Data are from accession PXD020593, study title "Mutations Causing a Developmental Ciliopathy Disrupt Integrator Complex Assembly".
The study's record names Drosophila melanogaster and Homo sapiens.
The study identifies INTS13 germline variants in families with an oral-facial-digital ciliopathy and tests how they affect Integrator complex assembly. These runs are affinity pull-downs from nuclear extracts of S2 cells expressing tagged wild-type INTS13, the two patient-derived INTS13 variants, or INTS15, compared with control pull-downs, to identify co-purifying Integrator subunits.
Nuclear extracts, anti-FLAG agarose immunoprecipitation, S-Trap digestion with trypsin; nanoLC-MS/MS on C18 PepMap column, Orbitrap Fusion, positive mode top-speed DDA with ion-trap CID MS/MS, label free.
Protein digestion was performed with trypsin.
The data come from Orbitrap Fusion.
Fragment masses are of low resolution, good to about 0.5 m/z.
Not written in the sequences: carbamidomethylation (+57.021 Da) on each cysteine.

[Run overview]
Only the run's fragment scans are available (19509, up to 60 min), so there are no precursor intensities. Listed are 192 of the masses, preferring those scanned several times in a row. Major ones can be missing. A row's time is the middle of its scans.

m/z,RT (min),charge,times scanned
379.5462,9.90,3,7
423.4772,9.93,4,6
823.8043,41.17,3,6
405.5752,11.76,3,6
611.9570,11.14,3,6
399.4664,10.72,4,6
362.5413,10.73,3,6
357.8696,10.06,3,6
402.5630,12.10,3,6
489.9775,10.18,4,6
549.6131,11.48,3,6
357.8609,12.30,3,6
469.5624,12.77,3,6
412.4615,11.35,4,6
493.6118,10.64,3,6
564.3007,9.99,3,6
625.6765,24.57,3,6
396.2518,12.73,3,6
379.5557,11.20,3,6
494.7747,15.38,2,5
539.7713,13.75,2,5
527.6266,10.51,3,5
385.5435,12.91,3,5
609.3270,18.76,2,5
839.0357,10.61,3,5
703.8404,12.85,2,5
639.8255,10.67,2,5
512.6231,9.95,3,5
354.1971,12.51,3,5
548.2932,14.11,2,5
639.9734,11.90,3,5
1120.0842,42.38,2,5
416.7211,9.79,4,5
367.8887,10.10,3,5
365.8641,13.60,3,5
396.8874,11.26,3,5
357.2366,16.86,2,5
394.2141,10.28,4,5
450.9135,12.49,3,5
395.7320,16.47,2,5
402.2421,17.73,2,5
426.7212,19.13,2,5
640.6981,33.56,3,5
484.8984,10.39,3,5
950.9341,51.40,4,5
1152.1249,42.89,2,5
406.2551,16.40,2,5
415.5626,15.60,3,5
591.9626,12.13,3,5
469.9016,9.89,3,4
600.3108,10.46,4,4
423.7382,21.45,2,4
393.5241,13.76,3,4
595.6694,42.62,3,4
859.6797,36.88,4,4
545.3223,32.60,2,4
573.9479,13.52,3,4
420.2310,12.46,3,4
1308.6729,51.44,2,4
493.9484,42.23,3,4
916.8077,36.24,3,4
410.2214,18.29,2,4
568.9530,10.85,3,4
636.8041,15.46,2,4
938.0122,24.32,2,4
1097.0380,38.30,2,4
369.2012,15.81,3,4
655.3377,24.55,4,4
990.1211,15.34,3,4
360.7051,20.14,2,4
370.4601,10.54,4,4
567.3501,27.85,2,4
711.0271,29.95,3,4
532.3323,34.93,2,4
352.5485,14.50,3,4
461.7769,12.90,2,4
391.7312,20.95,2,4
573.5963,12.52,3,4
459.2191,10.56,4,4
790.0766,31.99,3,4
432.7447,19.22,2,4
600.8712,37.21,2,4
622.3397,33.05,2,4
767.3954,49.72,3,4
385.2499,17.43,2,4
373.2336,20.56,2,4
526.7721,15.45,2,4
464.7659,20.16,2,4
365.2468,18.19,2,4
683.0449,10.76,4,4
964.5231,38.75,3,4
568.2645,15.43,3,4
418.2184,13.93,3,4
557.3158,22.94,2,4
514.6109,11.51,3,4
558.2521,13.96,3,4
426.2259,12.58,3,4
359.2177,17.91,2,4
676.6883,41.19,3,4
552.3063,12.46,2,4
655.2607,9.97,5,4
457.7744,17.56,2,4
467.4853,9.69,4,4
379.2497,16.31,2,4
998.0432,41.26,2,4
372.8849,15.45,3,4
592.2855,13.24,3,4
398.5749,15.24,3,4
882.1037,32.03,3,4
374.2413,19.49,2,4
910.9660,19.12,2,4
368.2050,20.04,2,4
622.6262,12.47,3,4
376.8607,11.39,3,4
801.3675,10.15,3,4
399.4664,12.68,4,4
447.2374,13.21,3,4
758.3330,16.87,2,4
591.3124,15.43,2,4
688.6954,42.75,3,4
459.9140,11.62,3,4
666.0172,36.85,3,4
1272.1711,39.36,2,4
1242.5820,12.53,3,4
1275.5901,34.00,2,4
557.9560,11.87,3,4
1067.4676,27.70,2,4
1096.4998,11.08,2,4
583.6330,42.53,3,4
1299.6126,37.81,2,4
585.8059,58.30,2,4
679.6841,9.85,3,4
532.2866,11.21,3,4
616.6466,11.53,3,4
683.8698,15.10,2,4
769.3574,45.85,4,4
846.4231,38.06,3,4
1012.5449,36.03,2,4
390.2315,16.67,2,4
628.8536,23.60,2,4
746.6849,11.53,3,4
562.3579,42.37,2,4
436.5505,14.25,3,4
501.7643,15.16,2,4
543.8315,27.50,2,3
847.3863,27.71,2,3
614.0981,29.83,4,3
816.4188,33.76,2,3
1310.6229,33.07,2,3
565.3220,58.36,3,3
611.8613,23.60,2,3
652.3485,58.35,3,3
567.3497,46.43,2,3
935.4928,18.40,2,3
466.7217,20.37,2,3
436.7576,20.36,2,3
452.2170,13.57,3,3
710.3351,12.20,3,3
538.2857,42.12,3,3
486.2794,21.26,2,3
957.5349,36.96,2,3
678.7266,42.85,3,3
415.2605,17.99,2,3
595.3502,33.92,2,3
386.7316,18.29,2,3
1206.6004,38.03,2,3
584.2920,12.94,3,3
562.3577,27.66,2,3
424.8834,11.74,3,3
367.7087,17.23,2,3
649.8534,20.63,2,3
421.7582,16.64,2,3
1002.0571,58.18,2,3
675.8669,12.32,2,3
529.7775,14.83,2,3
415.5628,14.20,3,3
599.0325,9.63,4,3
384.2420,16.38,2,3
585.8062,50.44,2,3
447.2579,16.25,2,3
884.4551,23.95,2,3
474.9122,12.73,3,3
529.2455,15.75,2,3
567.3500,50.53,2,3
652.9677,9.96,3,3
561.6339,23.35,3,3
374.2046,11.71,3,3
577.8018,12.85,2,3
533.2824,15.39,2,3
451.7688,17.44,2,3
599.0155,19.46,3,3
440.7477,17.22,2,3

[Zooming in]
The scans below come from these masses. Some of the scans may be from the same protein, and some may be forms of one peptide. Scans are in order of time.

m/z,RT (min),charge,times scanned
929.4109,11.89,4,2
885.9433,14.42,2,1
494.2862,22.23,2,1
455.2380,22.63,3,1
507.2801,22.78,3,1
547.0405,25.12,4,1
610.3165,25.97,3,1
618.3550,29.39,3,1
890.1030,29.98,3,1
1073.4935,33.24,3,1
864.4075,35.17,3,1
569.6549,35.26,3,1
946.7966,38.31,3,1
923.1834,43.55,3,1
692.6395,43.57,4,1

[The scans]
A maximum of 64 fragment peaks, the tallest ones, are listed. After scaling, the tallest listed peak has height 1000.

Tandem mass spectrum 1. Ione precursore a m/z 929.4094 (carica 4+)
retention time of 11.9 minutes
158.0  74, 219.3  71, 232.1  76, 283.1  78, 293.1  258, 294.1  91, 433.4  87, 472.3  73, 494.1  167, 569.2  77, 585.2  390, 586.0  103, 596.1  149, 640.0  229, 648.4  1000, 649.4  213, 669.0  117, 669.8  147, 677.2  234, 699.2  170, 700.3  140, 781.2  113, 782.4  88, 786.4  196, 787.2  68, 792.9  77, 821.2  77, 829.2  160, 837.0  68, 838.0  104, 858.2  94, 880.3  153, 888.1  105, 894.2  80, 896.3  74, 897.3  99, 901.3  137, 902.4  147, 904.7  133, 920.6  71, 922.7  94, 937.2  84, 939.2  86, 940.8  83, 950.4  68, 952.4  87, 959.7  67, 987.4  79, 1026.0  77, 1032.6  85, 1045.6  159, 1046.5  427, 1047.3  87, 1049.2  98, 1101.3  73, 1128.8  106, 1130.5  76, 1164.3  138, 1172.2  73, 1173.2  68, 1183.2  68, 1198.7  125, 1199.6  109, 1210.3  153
Peptide: AENSGHPGGEN[Deamidated]GSTQHLESSGGPSSGPPNSNSNPANAGR (0.55); AENSGHPGGENGSTQHLESSGGPSSGPPNSNSNPANAGR isolated at M+1 (0.25)
The extra dalton could be deamidation or an isotope peak.
Protein: LD29489p (Dmel\CG1965, Q9VI54, Drosophila melanogaster), if the peptide is right
Ions assigned (first sequence): y2 232.1, y6++ 293.1, y10++ 494.1, y6 585.2, y6 M+1 586.0, b6 596.1, y13++ 648.4, y7 699.2, b16++ 781.2, y8 786.4, y8 M+1 787.2, b17++ 838.0, b18++ 902.4, b30+++ 939.2, y10 987.4, b22++ 1046.5, y37+++ 1172.2, y25++ or b26++ 1210.3

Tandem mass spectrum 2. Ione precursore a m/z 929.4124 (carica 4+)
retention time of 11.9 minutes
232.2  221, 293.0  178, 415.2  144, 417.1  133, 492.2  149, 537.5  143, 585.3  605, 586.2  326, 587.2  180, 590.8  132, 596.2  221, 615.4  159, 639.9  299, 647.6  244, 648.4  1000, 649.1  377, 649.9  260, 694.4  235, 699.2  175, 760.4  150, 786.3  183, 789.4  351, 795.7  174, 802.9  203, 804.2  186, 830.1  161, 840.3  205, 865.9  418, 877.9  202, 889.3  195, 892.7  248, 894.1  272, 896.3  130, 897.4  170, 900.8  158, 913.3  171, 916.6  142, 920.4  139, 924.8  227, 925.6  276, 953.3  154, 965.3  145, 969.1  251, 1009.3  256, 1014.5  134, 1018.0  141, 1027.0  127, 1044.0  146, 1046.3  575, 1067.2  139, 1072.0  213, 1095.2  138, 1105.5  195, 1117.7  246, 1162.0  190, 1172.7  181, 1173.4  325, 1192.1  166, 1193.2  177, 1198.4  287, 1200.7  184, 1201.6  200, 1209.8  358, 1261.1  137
Peptide: AENSGHPGGENGSTQHLESSGGPSSGPPNSNSNPANAGR isolated at M+1 (0.75); AENSGHPGGEN[Deamidated]GSTQHLESSGGPSSGPPNSNSNPANAGR (0.10)
The extra dalton could be deamidation or an isotope peak.
Protein: LD29489p (Dmel\CG1965, Q9VI54, Drosophila melanogaster)
Ions assigned (first sequence): y2 232.2, y4 417.1, y6 585.3, b6 596.2, b14++ or y13++ 648.4, y7 699.2, y8 786.3, b9-H2O 789.4, y20++ 913.3, parent-H2O++++ 924.8, b33+++ 1044.0, b22++ 1046.3, b25-H2O++ 1172.7, y12 1198.4, y25++ or b26++ 1209.8

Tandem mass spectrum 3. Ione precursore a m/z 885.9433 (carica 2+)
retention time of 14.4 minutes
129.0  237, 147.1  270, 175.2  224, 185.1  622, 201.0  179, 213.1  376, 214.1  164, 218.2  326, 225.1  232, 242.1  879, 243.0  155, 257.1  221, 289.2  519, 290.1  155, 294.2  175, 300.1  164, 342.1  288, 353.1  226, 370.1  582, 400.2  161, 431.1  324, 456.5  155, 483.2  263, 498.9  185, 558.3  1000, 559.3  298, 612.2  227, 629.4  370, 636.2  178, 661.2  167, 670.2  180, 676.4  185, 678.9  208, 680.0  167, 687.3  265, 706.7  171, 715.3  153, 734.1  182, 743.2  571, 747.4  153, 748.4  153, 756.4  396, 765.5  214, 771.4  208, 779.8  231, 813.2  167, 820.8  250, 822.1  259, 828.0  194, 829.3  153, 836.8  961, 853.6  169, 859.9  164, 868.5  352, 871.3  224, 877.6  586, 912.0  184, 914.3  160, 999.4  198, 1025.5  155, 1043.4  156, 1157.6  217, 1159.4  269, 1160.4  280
Peptide: LQQLECQQNAPTAAAK (0.99)
Protein: LD29489p (Dmel\CG1965, Q9VI54, Drosophila melanogaster)
Ions assigned: y1-H2O 129.0, y1 147.1, y2-NH3 201.0, y2 218.2, b2-NH3 225.1, b2 242.1, y3 289.2, a3 or y4-H2O 342.1, b3-NH3 353.1, b3 370.1, b4 483.2, y6 558.3, y6 M+1 559.3, b5 612.2, y7 629.4, y8 743.2, y14++ 765.5, y9 871.3, y10 999.4, y11 1159.4

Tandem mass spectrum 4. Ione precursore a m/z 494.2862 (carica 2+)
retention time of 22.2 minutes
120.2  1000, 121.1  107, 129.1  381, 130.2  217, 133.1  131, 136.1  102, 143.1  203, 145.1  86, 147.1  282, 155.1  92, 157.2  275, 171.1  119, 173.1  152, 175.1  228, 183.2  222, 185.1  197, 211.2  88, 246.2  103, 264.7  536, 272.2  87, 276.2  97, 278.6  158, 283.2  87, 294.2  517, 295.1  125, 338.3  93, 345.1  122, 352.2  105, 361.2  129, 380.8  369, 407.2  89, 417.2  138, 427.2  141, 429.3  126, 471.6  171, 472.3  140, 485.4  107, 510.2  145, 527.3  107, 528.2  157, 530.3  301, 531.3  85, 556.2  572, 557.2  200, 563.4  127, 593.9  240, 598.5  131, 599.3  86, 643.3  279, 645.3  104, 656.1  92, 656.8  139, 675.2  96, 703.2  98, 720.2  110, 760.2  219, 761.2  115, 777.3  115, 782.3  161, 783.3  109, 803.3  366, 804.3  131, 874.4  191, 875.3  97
Peptide: LACLLLER (0.90)
Protein: Nucleolar pre-ribosomal-associated protein 1 (Dmel\CG12499, Q9VD07, Drosophila melanogaster)
Ions assigned: a2 157.2, y1 175.1, b2 185.1, b3 345.1, y3 417.2, parent-H2O++ 485.4, y4 530.3, y4 M+1 531.3, y5 643.3, y6 803.3, y6 M+1 804.3, y7 874.4, y7 M+1 875.3

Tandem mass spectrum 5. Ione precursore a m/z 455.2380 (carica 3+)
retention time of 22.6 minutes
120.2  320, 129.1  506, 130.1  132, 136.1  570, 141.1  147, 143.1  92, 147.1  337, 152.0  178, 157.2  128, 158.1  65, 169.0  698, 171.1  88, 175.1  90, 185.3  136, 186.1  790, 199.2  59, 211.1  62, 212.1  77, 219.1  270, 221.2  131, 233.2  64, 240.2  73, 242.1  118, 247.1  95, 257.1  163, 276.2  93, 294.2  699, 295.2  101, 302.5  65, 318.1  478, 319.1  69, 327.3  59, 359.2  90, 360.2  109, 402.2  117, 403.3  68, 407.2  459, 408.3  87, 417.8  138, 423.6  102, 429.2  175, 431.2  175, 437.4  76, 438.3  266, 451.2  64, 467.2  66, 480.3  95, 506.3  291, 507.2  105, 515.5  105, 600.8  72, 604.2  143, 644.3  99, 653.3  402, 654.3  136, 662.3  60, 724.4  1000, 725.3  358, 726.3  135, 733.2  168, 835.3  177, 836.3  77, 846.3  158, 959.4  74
Peptide: YGLALLEHYER (0.99)
Protein: Nucleolar pre-ribosomal-associated protein 1 (Dmel\CG12499, Q9VD07, Drosophila melanogaster)
Ions assigned: Imm-Y 136.1, y1 175.1, b2 221.2, y4++ 302.5, y6++ 423.6, y3 467.2, y7++ 480.3, y10++ 600.8, y4 604.2, y5 733.2, y6 846.3, y7 959.4

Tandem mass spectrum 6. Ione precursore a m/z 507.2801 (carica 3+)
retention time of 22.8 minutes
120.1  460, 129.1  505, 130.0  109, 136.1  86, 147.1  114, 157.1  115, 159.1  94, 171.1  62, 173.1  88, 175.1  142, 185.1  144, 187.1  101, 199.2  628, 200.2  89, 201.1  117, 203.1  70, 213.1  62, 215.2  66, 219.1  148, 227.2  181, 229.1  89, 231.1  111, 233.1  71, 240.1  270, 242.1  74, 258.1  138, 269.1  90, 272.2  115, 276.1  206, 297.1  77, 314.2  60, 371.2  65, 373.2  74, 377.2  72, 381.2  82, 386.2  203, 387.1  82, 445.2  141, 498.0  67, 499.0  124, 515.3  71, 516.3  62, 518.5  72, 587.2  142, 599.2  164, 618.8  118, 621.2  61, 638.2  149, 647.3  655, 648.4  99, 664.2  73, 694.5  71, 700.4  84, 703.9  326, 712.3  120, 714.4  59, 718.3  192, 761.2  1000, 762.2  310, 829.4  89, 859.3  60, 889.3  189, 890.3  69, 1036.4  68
Peptide: LLGSLFKPYDNPR (0.99)
Protein: Nucleolar pre-ribosomal-associated protein 1 (Dmel\CG12499, Q9VD07, Drosophila melanogaster)
Ions assigned: Imm-F 120.1, Imm-Y 136.1, y1-H2O 157.1, y1 175.1, a2 199.2, b2 227.2, y2 272.2, b4 371.2, y6++ 381.2, y3 386.2, y7++ 445.2, y10++ 618.8, y11++ 647.3, y5 664.2, y12++ 703.9, y6 761.2, y6 M+1 762.2, y7 889.3, y7 M+1 890.3, y8 1036.4

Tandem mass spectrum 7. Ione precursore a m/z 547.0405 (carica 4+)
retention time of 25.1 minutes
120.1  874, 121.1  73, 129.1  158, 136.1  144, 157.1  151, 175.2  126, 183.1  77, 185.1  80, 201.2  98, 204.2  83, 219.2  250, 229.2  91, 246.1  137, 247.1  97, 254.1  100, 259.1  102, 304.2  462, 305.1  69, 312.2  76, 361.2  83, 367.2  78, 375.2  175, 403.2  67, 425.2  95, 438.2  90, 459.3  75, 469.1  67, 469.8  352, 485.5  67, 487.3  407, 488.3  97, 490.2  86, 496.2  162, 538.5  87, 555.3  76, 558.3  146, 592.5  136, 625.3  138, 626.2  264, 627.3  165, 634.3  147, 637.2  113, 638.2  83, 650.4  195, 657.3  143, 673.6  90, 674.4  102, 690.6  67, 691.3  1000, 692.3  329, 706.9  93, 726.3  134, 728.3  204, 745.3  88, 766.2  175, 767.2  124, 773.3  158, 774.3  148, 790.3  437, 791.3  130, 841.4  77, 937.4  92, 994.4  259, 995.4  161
Peptide: IDKTNLFHVDYLTEALHR (0.99)
Protein: Nucleolar pre-ribosomal-associated protein 1 (Dmel\CG12499, Q9VD07, Drosophila melanogaster)
Ions assigned: Imm-F 120.1, Imm-Y 136.1, y1 175.2, a2 201.2, b2 229.2, y2 312.2, y3 425.2, b8++ 485.5, b12+++ 487.3, y4 496.2, b5-NH3 555.3, b10++ 592.5, y5 625.3, y17+++ 691.3, y6 726.3, b16++ 937.4

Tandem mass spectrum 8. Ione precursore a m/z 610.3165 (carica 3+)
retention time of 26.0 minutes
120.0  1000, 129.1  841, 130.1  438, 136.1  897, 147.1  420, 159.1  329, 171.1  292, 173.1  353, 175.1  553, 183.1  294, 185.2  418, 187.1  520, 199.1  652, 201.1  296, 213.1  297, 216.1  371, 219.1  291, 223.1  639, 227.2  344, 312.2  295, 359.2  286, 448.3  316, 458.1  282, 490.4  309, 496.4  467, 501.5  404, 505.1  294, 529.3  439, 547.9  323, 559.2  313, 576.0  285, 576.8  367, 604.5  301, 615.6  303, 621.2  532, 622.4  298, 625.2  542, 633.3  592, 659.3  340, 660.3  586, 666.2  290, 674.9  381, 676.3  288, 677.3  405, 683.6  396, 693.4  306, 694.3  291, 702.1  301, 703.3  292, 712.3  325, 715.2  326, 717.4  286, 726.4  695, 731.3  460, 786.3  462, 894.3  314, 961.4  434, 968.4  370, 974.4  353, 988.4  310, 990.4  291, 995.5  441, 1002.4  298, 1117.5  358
Relative to scan 7, this peptide measures about 356.21 Da lighter. The peaks in common include scan 7's y1, y2, y4, y5 and y6.
Peptide: TNLFHVDYLTEALHR (0.99)
Protein: Nucleolar pre-ribosomal-associated protein 1 (Dmel\CG12499, Q9VD07, Drosophila melanogaster)
Ions assigned: Imm-F 120.0, Imm-Y 136.1, y1 175.1, y3++ 213.1, b2 216.1, y2 312.2, b4-H2O 458.1, y4 496.4, y9++ 559.2, y14+++ 576.8, parent-H2O+++ 604.5, y5 625.2, y11++ 677.3, b6 712.3, y6 726.4, b8 990.4, y8 1002.4, y9 1117.5

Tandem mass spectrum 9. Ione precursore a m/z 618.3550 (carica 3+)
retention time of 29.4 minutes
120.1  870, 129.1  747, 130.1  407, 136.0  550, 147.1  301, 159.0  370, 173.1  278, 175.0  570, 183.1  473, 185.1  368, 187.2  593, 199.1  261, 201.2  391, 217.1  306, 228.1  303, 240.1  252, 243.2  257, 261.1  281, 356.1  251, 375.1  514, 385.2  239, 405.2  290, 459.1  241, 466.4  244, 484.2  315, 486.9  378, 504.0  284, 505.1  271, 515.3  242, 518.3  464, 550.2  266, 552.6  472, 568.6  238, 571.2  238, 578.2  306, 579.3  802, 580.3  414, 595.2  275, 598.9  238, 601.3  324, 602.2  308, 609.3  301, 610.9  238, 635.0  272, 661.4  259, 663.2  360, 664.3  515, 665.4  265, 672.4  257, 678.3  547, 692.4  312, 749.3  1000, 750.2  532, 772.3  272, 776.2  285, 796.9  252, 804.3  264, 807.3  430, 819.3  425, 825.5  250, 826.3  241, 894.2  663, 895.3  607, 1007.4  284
Peptide: RPVLIIGPLSECLMVR (0.99)
Protein: Discs large 5, isoform A (Dlg5, Q9VKG8, Drosophila melanogaster)
Ions assigned: a1 129.1, y1 175.0, b7++ 375.1, y3 405.2, y8++ 504.0, b10-NH3++ or b10-H2O++ 515.3, y4 518.3, y9++ 552.6, b5 579.3, y5 678.3, b6 692.4, b7 749.3, b7 M+1 750.2, y6 807.3, y7 894.2, y8 1007.4

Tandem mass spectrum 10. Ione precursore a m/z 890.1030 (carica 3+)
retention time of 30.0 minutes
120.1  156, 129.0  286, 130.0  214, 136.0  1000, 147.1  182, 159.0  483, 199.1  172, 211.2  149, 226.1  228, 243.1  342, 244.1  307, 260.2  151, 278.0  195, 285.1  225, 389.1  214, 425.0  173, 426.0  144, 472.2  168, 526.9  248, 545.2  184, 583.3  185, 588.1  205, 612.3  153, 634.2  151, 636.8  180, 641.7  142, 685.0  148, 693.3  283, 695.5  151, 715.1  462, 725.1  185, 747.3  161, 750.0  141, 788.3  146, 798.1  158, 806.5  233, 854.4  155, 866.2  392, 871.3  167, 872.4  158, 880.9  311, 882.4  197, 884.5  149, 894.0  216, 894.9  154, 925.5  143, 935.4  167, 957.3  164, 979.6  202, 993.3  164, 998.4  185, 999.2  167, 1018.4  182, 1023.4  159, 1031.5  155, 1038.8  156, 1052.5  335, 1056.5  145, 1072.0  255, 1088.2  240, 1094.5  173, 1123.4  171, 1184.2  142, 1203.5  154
Peptide: no confident match

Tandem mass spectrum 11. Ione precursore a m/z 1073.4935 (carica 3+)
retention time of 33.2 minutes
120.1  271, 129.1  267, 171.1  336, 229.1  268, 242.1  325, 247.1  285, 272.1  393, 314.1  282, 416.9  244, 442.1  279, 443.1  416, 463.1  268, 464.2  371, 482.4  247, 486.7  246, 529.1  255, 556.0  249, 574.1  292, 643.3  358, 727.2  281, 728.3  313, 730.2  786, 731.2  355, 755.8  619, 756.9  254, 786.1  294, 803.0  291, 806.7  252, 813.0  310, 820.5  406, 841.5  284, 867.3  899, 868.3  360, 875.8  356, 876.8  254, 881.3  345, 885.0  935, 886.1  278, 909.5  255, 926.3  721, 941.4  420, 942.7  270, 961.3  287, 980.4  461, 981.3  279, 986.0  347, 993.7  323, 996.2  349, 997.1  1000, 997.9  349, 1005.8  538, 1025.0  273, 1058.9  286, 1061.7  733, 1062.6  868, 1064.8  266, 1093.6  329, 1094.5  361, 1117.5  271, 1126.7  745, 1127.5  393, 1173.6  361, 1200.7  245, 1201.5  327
Peptide: MDDTENNFELQLEEGQTMLLHSSLGNPR (0.99)
Protein: Nucleolar pre-ribosomal-associated protein 1 (Dmel\CG12499, Q9VD07, Drosophila melanogaster)
Ions assigned: Imm-F 120.1, b2 247.1, y2 272.1, y4 443.1, b4 463.1, b5-H2O 574.1, y6 643.3, y13++ 727.2, y7 730.2, y7 M+1 731.2, y14++ 755.8, b7-NH3 803.0, y15++ 820.5, y8 867.3, y8 M+1 868.3, y16++ 885.0, y17++ 941.4, y9 980.4, y9 M+1 981.3, y18++ 1005.8, y19++ 1061.7, y10 1093.6, y20-H2O++ 1117.5, y20++ 1126.7

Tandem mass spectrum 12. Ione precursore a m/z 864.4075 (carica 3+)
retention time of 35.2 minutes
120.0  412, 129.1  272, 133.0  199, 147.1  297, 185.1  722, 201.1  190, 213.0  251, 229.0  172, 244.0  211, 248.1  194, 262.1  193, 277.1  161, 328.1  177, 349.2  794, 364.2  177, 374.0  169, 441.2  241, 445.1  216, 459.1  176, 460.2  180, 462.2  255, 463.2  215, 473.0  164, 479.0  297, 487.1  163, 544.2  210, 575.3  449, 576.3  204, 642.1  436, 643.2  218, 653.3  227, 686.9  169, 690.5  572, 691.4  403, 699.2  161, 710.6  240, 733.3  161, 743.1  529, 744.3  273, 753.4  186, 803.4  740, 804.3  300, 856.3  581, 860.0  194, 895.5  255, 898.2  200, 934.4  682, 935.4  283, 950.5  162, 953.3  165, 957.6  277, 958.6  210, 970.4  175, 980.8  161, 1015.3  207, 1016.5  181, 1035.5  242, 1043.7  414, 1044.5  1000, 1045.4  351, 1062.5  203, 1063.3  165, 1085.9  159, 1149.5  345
Peptide: LVDSFEFNSDQCSQMLDLLTTK (0.99)
Protein: Nucleolar pre-ribosomal-associated protein 1 (Dmel\CG12499, Q9VD07, Drosophila melanogaster)
Ions assigned: Imm-F 120.0, y1-H2O 129.1, y1 147.1, a2 185.1, b2 213.0, y2 248.1, b3 328.1, y3 349.2, y4 462.2, b5-H2O 544.2, y5 575.3, y5 M+1 576.3, b11++ 642.1, y6 690.5, y7 803.4, y7 M+1 804.3, y8 934.4, y8 M+1 935.4, y17++ 1015.3, y9-H2O 1044.5, y9-H2O M+1 1045.4, y9 1062.5, y10 1149.5

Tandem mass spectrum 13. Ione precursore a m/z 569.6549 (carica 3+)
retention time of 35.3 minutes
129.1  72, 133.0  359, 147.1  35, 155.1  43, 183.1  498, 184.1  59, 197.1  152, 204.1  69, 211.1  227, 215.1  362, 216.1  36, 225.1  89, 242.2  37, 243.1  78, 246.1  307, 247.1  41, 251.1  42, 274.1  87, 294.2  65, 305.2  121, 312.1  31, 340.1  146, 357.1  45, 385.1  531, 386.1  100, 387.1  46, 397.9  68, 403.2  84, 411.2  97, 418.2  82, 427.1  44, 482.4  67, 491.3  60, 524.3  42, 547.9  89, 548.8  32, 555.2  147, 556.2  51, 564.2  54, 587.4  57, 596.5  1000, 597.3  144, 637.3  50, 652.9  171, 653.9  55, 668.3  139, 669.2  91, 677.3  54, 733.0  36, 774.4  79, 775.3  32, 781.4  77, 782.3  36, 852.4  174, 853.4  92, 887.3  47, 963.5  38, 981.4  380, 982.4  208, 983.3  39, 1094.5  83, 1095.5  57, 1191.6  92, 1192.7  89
Peptide: ELCLPIEALLHITGK (0.99)
Protein: Nucleolar pre-ribosomal-associated protein 1 (Dmel\CG12499, Q9VD07, Drosophila melanogaster)
Ions assigned: y1-H2O 129.1, y1 147.1, y2 204.1, a2 215.1, b2-H2O 225.1, b2 243.1, y3 305.2, b3-H2O 385.1, b3-H2O M+1 386.1, b3 403.2, y4 418.2, y9++ 491.3, y10++ 547.9, y5 555.2, y5 M+1 556.2, y11-H2O++ 587.4, y11++ 596.5, y12++ 652.9, y6 668.3, y13++ 733.0, y7 781.4, y7 M+1 782.3, y8 852.4, y8 M+1 853.4, y9-H2O 963.5, y9 981.4, y9 M+1 982.4, y10 1094.5, y10 M+1 1095.5, y11 1191.6

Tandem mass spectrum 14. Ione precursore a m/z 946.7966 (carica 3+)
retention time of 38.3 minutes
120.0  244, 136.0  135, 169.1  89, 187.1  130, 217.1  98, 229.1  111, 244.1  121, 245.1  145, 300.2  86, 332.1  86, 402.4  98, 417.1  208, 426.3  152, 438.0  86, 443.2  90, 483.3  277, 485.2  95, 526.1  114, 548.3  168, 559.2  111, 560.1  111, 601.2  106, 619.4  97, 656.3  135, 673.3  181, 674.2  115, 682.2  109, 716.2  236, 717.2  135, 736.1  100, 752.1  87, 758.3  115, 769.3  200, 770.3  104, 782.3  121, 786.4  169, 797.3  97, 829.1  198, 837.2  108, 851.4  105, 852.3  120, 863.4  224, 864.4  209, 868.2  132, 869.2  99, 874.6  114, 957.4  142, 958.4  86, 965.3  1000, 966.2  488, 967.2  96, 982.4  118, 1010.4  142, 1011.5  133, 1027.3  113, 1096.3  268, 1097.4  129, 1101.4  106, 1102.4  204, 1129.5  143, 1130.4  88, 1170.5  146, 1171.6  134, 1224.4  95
Peptide: LLNNAFIPFGDIADIQMPADYESQR (0.90)
Protein: Peptidyl-prolyl cis-trans isomerase E (cyp33, Q9V3G3, Drosophila melanogaster)
Ions assigned: Imm-F 120.0, Imm-Y 136.0, y8++ 483.3, b5 526.1, b6-NH3 656.3, b6 673.3, y5 682.2, b7-NH3 769.3, b7-NH3 M+1 770.3, b7 786.4, y6 797.3, y7 868.2, y8 965.3, y8 M+1 966.2, y18++ 1027.3, y9 1096.3, y9 M+1 1097.4, y10 1224.4

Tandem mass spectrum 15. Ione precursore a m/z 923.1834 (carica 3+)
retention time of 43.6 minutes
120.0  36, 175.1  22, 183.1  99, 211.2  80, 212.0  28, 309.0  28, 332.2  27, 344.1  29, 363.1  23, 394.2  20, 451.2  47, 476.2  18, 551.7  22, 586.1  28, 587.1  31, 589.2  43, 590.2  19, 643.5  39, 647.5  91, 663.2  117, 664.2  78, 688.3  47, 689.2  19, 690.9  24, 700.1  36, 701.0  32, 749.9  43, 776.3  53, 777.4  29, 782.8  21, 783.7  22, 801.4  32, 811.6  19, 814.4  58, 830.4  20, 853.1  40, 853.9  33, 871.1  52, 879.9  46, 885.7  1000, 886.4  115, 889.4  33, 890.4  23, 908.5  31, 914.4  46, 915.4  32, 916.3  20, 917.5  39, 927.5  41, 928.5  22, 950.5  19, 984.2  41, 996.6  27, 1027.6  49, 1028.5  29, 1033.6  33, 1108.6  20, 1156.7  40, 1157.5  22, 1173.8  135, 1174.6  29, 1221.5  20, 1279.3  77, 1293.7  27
Peptide: IPPNPQEAEAVSAAVHELLLVLLTSR (0.99)
Protein: Nucleolar pre-ribosomal-associated protein 1 (Dmel\CG12499, Q9VD07, Drosophila melanogaster)
Ions assigned: y1 175.1, a2 183.1, b2 211.2, y3 363.1, y4 476.2, y5 589.2, y5 M+1 590.2, b6 or y11++ 647.5, b7 776.3, b7 M+1 777.4, y7 801.4, b8-NH3 830.4, b17++ 871.1, y25+++ 885.7, y8 914.4, y8 M+1 915.4, b18++ 927.5, b19++ 984.2, y19++ 996.6, y9 1027.6, y9 M+1 1028.5, y10 1156.7, y10 M+1 1157.5, y22++ 1173.8, y24++ 1279.3, y11 1293.7

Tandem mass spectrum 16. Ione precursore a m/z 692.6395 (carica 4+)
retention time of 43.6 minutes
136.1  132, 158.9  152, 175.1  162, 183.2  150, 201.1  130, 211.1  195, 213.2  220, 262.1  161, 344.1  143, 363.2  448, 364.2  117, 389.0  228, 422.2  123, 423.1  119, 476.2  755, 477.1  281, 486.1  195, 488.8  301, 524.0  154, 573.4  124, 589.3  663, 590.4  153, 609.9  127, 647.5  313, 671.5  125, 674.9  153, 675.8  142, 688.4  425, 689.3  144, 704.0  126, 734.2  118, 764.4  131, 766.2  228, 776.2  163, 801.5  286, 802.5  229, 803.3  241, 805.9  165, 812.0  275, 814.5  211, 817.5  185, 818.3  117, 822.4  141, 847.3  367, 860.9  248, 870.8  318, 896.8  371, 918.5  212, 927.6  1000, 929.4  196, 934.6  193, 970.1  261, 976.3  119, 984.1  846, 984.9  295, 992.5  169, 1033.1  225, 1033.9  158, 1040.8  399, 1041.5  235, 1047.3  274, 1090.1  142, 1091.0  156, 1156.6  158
The same neutral mass as scan 15, at another charge and at about the same time. Shared peaks include scan 15's b18++, b19++, y1, y3, y4, y5, y7 and y10.
Peptide: IPPNPQEAEAVSAAVHELLLVLLTSR (0.90); PIPNPQEAEAVSAAVHELLLVLLTSR (0.05)
The peaks leave doubt about the order of one residue pair.
Protein: Nucleolar pre-ribosomal-associated protein 1 (Dmel\CG12499, Q9VD07, Drosophila melanogaster)
Ions assigned (first sequence): y1 175.1, a2 183.2, b2 211.1, y2 262.1, y3 363.2, y3 M+1 364.2, b4 422.2, y4 476.2, y4 M+1 477.1, y13+++ or b9++ 488.8, y5 589.3, y5 M+1 590.4, b6 or y11++ 647.5, y6 or b14++ 688.4, b7 776.2, y7 801.5, y15++ 812.0, b8 847.3, y16++ 860.9, b17++ 870.8, y17++ 896.8, b18-H2O++ 918.5, b18++ 927.6, b9 976.3, b19++ 984.1, b20++ 1040.8, b10 1047.3, b21++ 1090.1, y10 1156.6

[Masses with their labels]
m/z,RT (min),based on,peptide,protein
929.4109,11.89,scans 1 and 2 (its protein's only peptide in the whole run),AENSGHPGGENGSTQHLESSGGPSSGPPNSNSNPANAGR isolated at M+1 (uncertain),LD29489p (Q9VI54) (rests on one peptide)
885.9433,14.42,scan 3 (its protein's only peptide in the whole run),LQQLECQQNAPTAAAK,LD29489p (Q9VI54) (rests on one peptide)
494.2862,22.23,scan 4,LACLLLER,Nucleolar pre-ribosomal-associated protein 1 (Q9VD07)
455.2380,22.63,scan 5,YGLALLEHYER,Nucleolar pre-ribosomal-associated protein 1 (Q9VD07)
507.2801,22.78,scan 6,LLGSLFKPYDNPR,Nucleolar pre-ribosomal-associated protein 1 (Q9VD07)
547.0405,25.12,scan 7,IDKTNLFHVDYLTEALHR,Nucleolar pre-ribosomal-associated protein 1 (Q9VD07)
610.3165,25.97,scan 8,TNLFHVDYLTEALHR,Nucleolar pre-ribosomal-associated protein 1 (Q9VD07)
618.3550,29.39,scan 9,RPVLIIGPLSECLMVR,Dlg5
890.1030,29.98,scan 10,unknown,-
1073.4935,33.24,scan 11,MDDTENNFELQLEEGQTMLLHSSLGNPR,Nucleolar pre-ribosomal-associated protein 1 (Q9VD07)
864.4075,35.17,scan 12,LVDSFEFNSDQCSQMLDLLTTK,Nucleolar pre-ribosomal-associated protein 1 (Q9VD07)
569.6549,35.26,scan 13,ELCLPIEALLHITGK,Nucleolar pre-ribosomal-associated protein 1 (Q9VD07)
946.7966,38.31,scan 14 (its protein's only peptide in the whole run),LLNNAFIPFGDIADIQMPADYESQR,cyp33 (rests on one peptide)
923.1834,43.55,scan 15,IPPNPQEAEAVSAAVHELLLVLLTSR,Nucleolar pre-ribosomal-associated protein 1 (Q9VD07)
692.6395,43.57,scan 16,IPPNPQEAEAVSAAVHELLLVLLTSR,Nucleolar pre-ribosomal-associated protein 1 (Q9VD07)

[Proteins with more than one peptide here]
- Scans 2 and 3: 2 peptides of LD29489p (Dmel\CG1965, Q9VI54, Drosophila melanogaster). These scans cover residues 108-146 and 456-471 of its 905 residues. Scan 1 may belong here too.
- Scans 4, 5, 6, 7, 8, 11, 12, 13, 15 and 16: 9 peptides of Nucleolar pre-ribosomal-associated protein 1 (Dmel\CG12499, Q9VD07, Drosophila melanogaster). These scans cover residues 168-185, 383-408, 431-443, 517-531, 910-937, 1086-1107, 1207-1214 and 1520-1530 of its 2059 residues.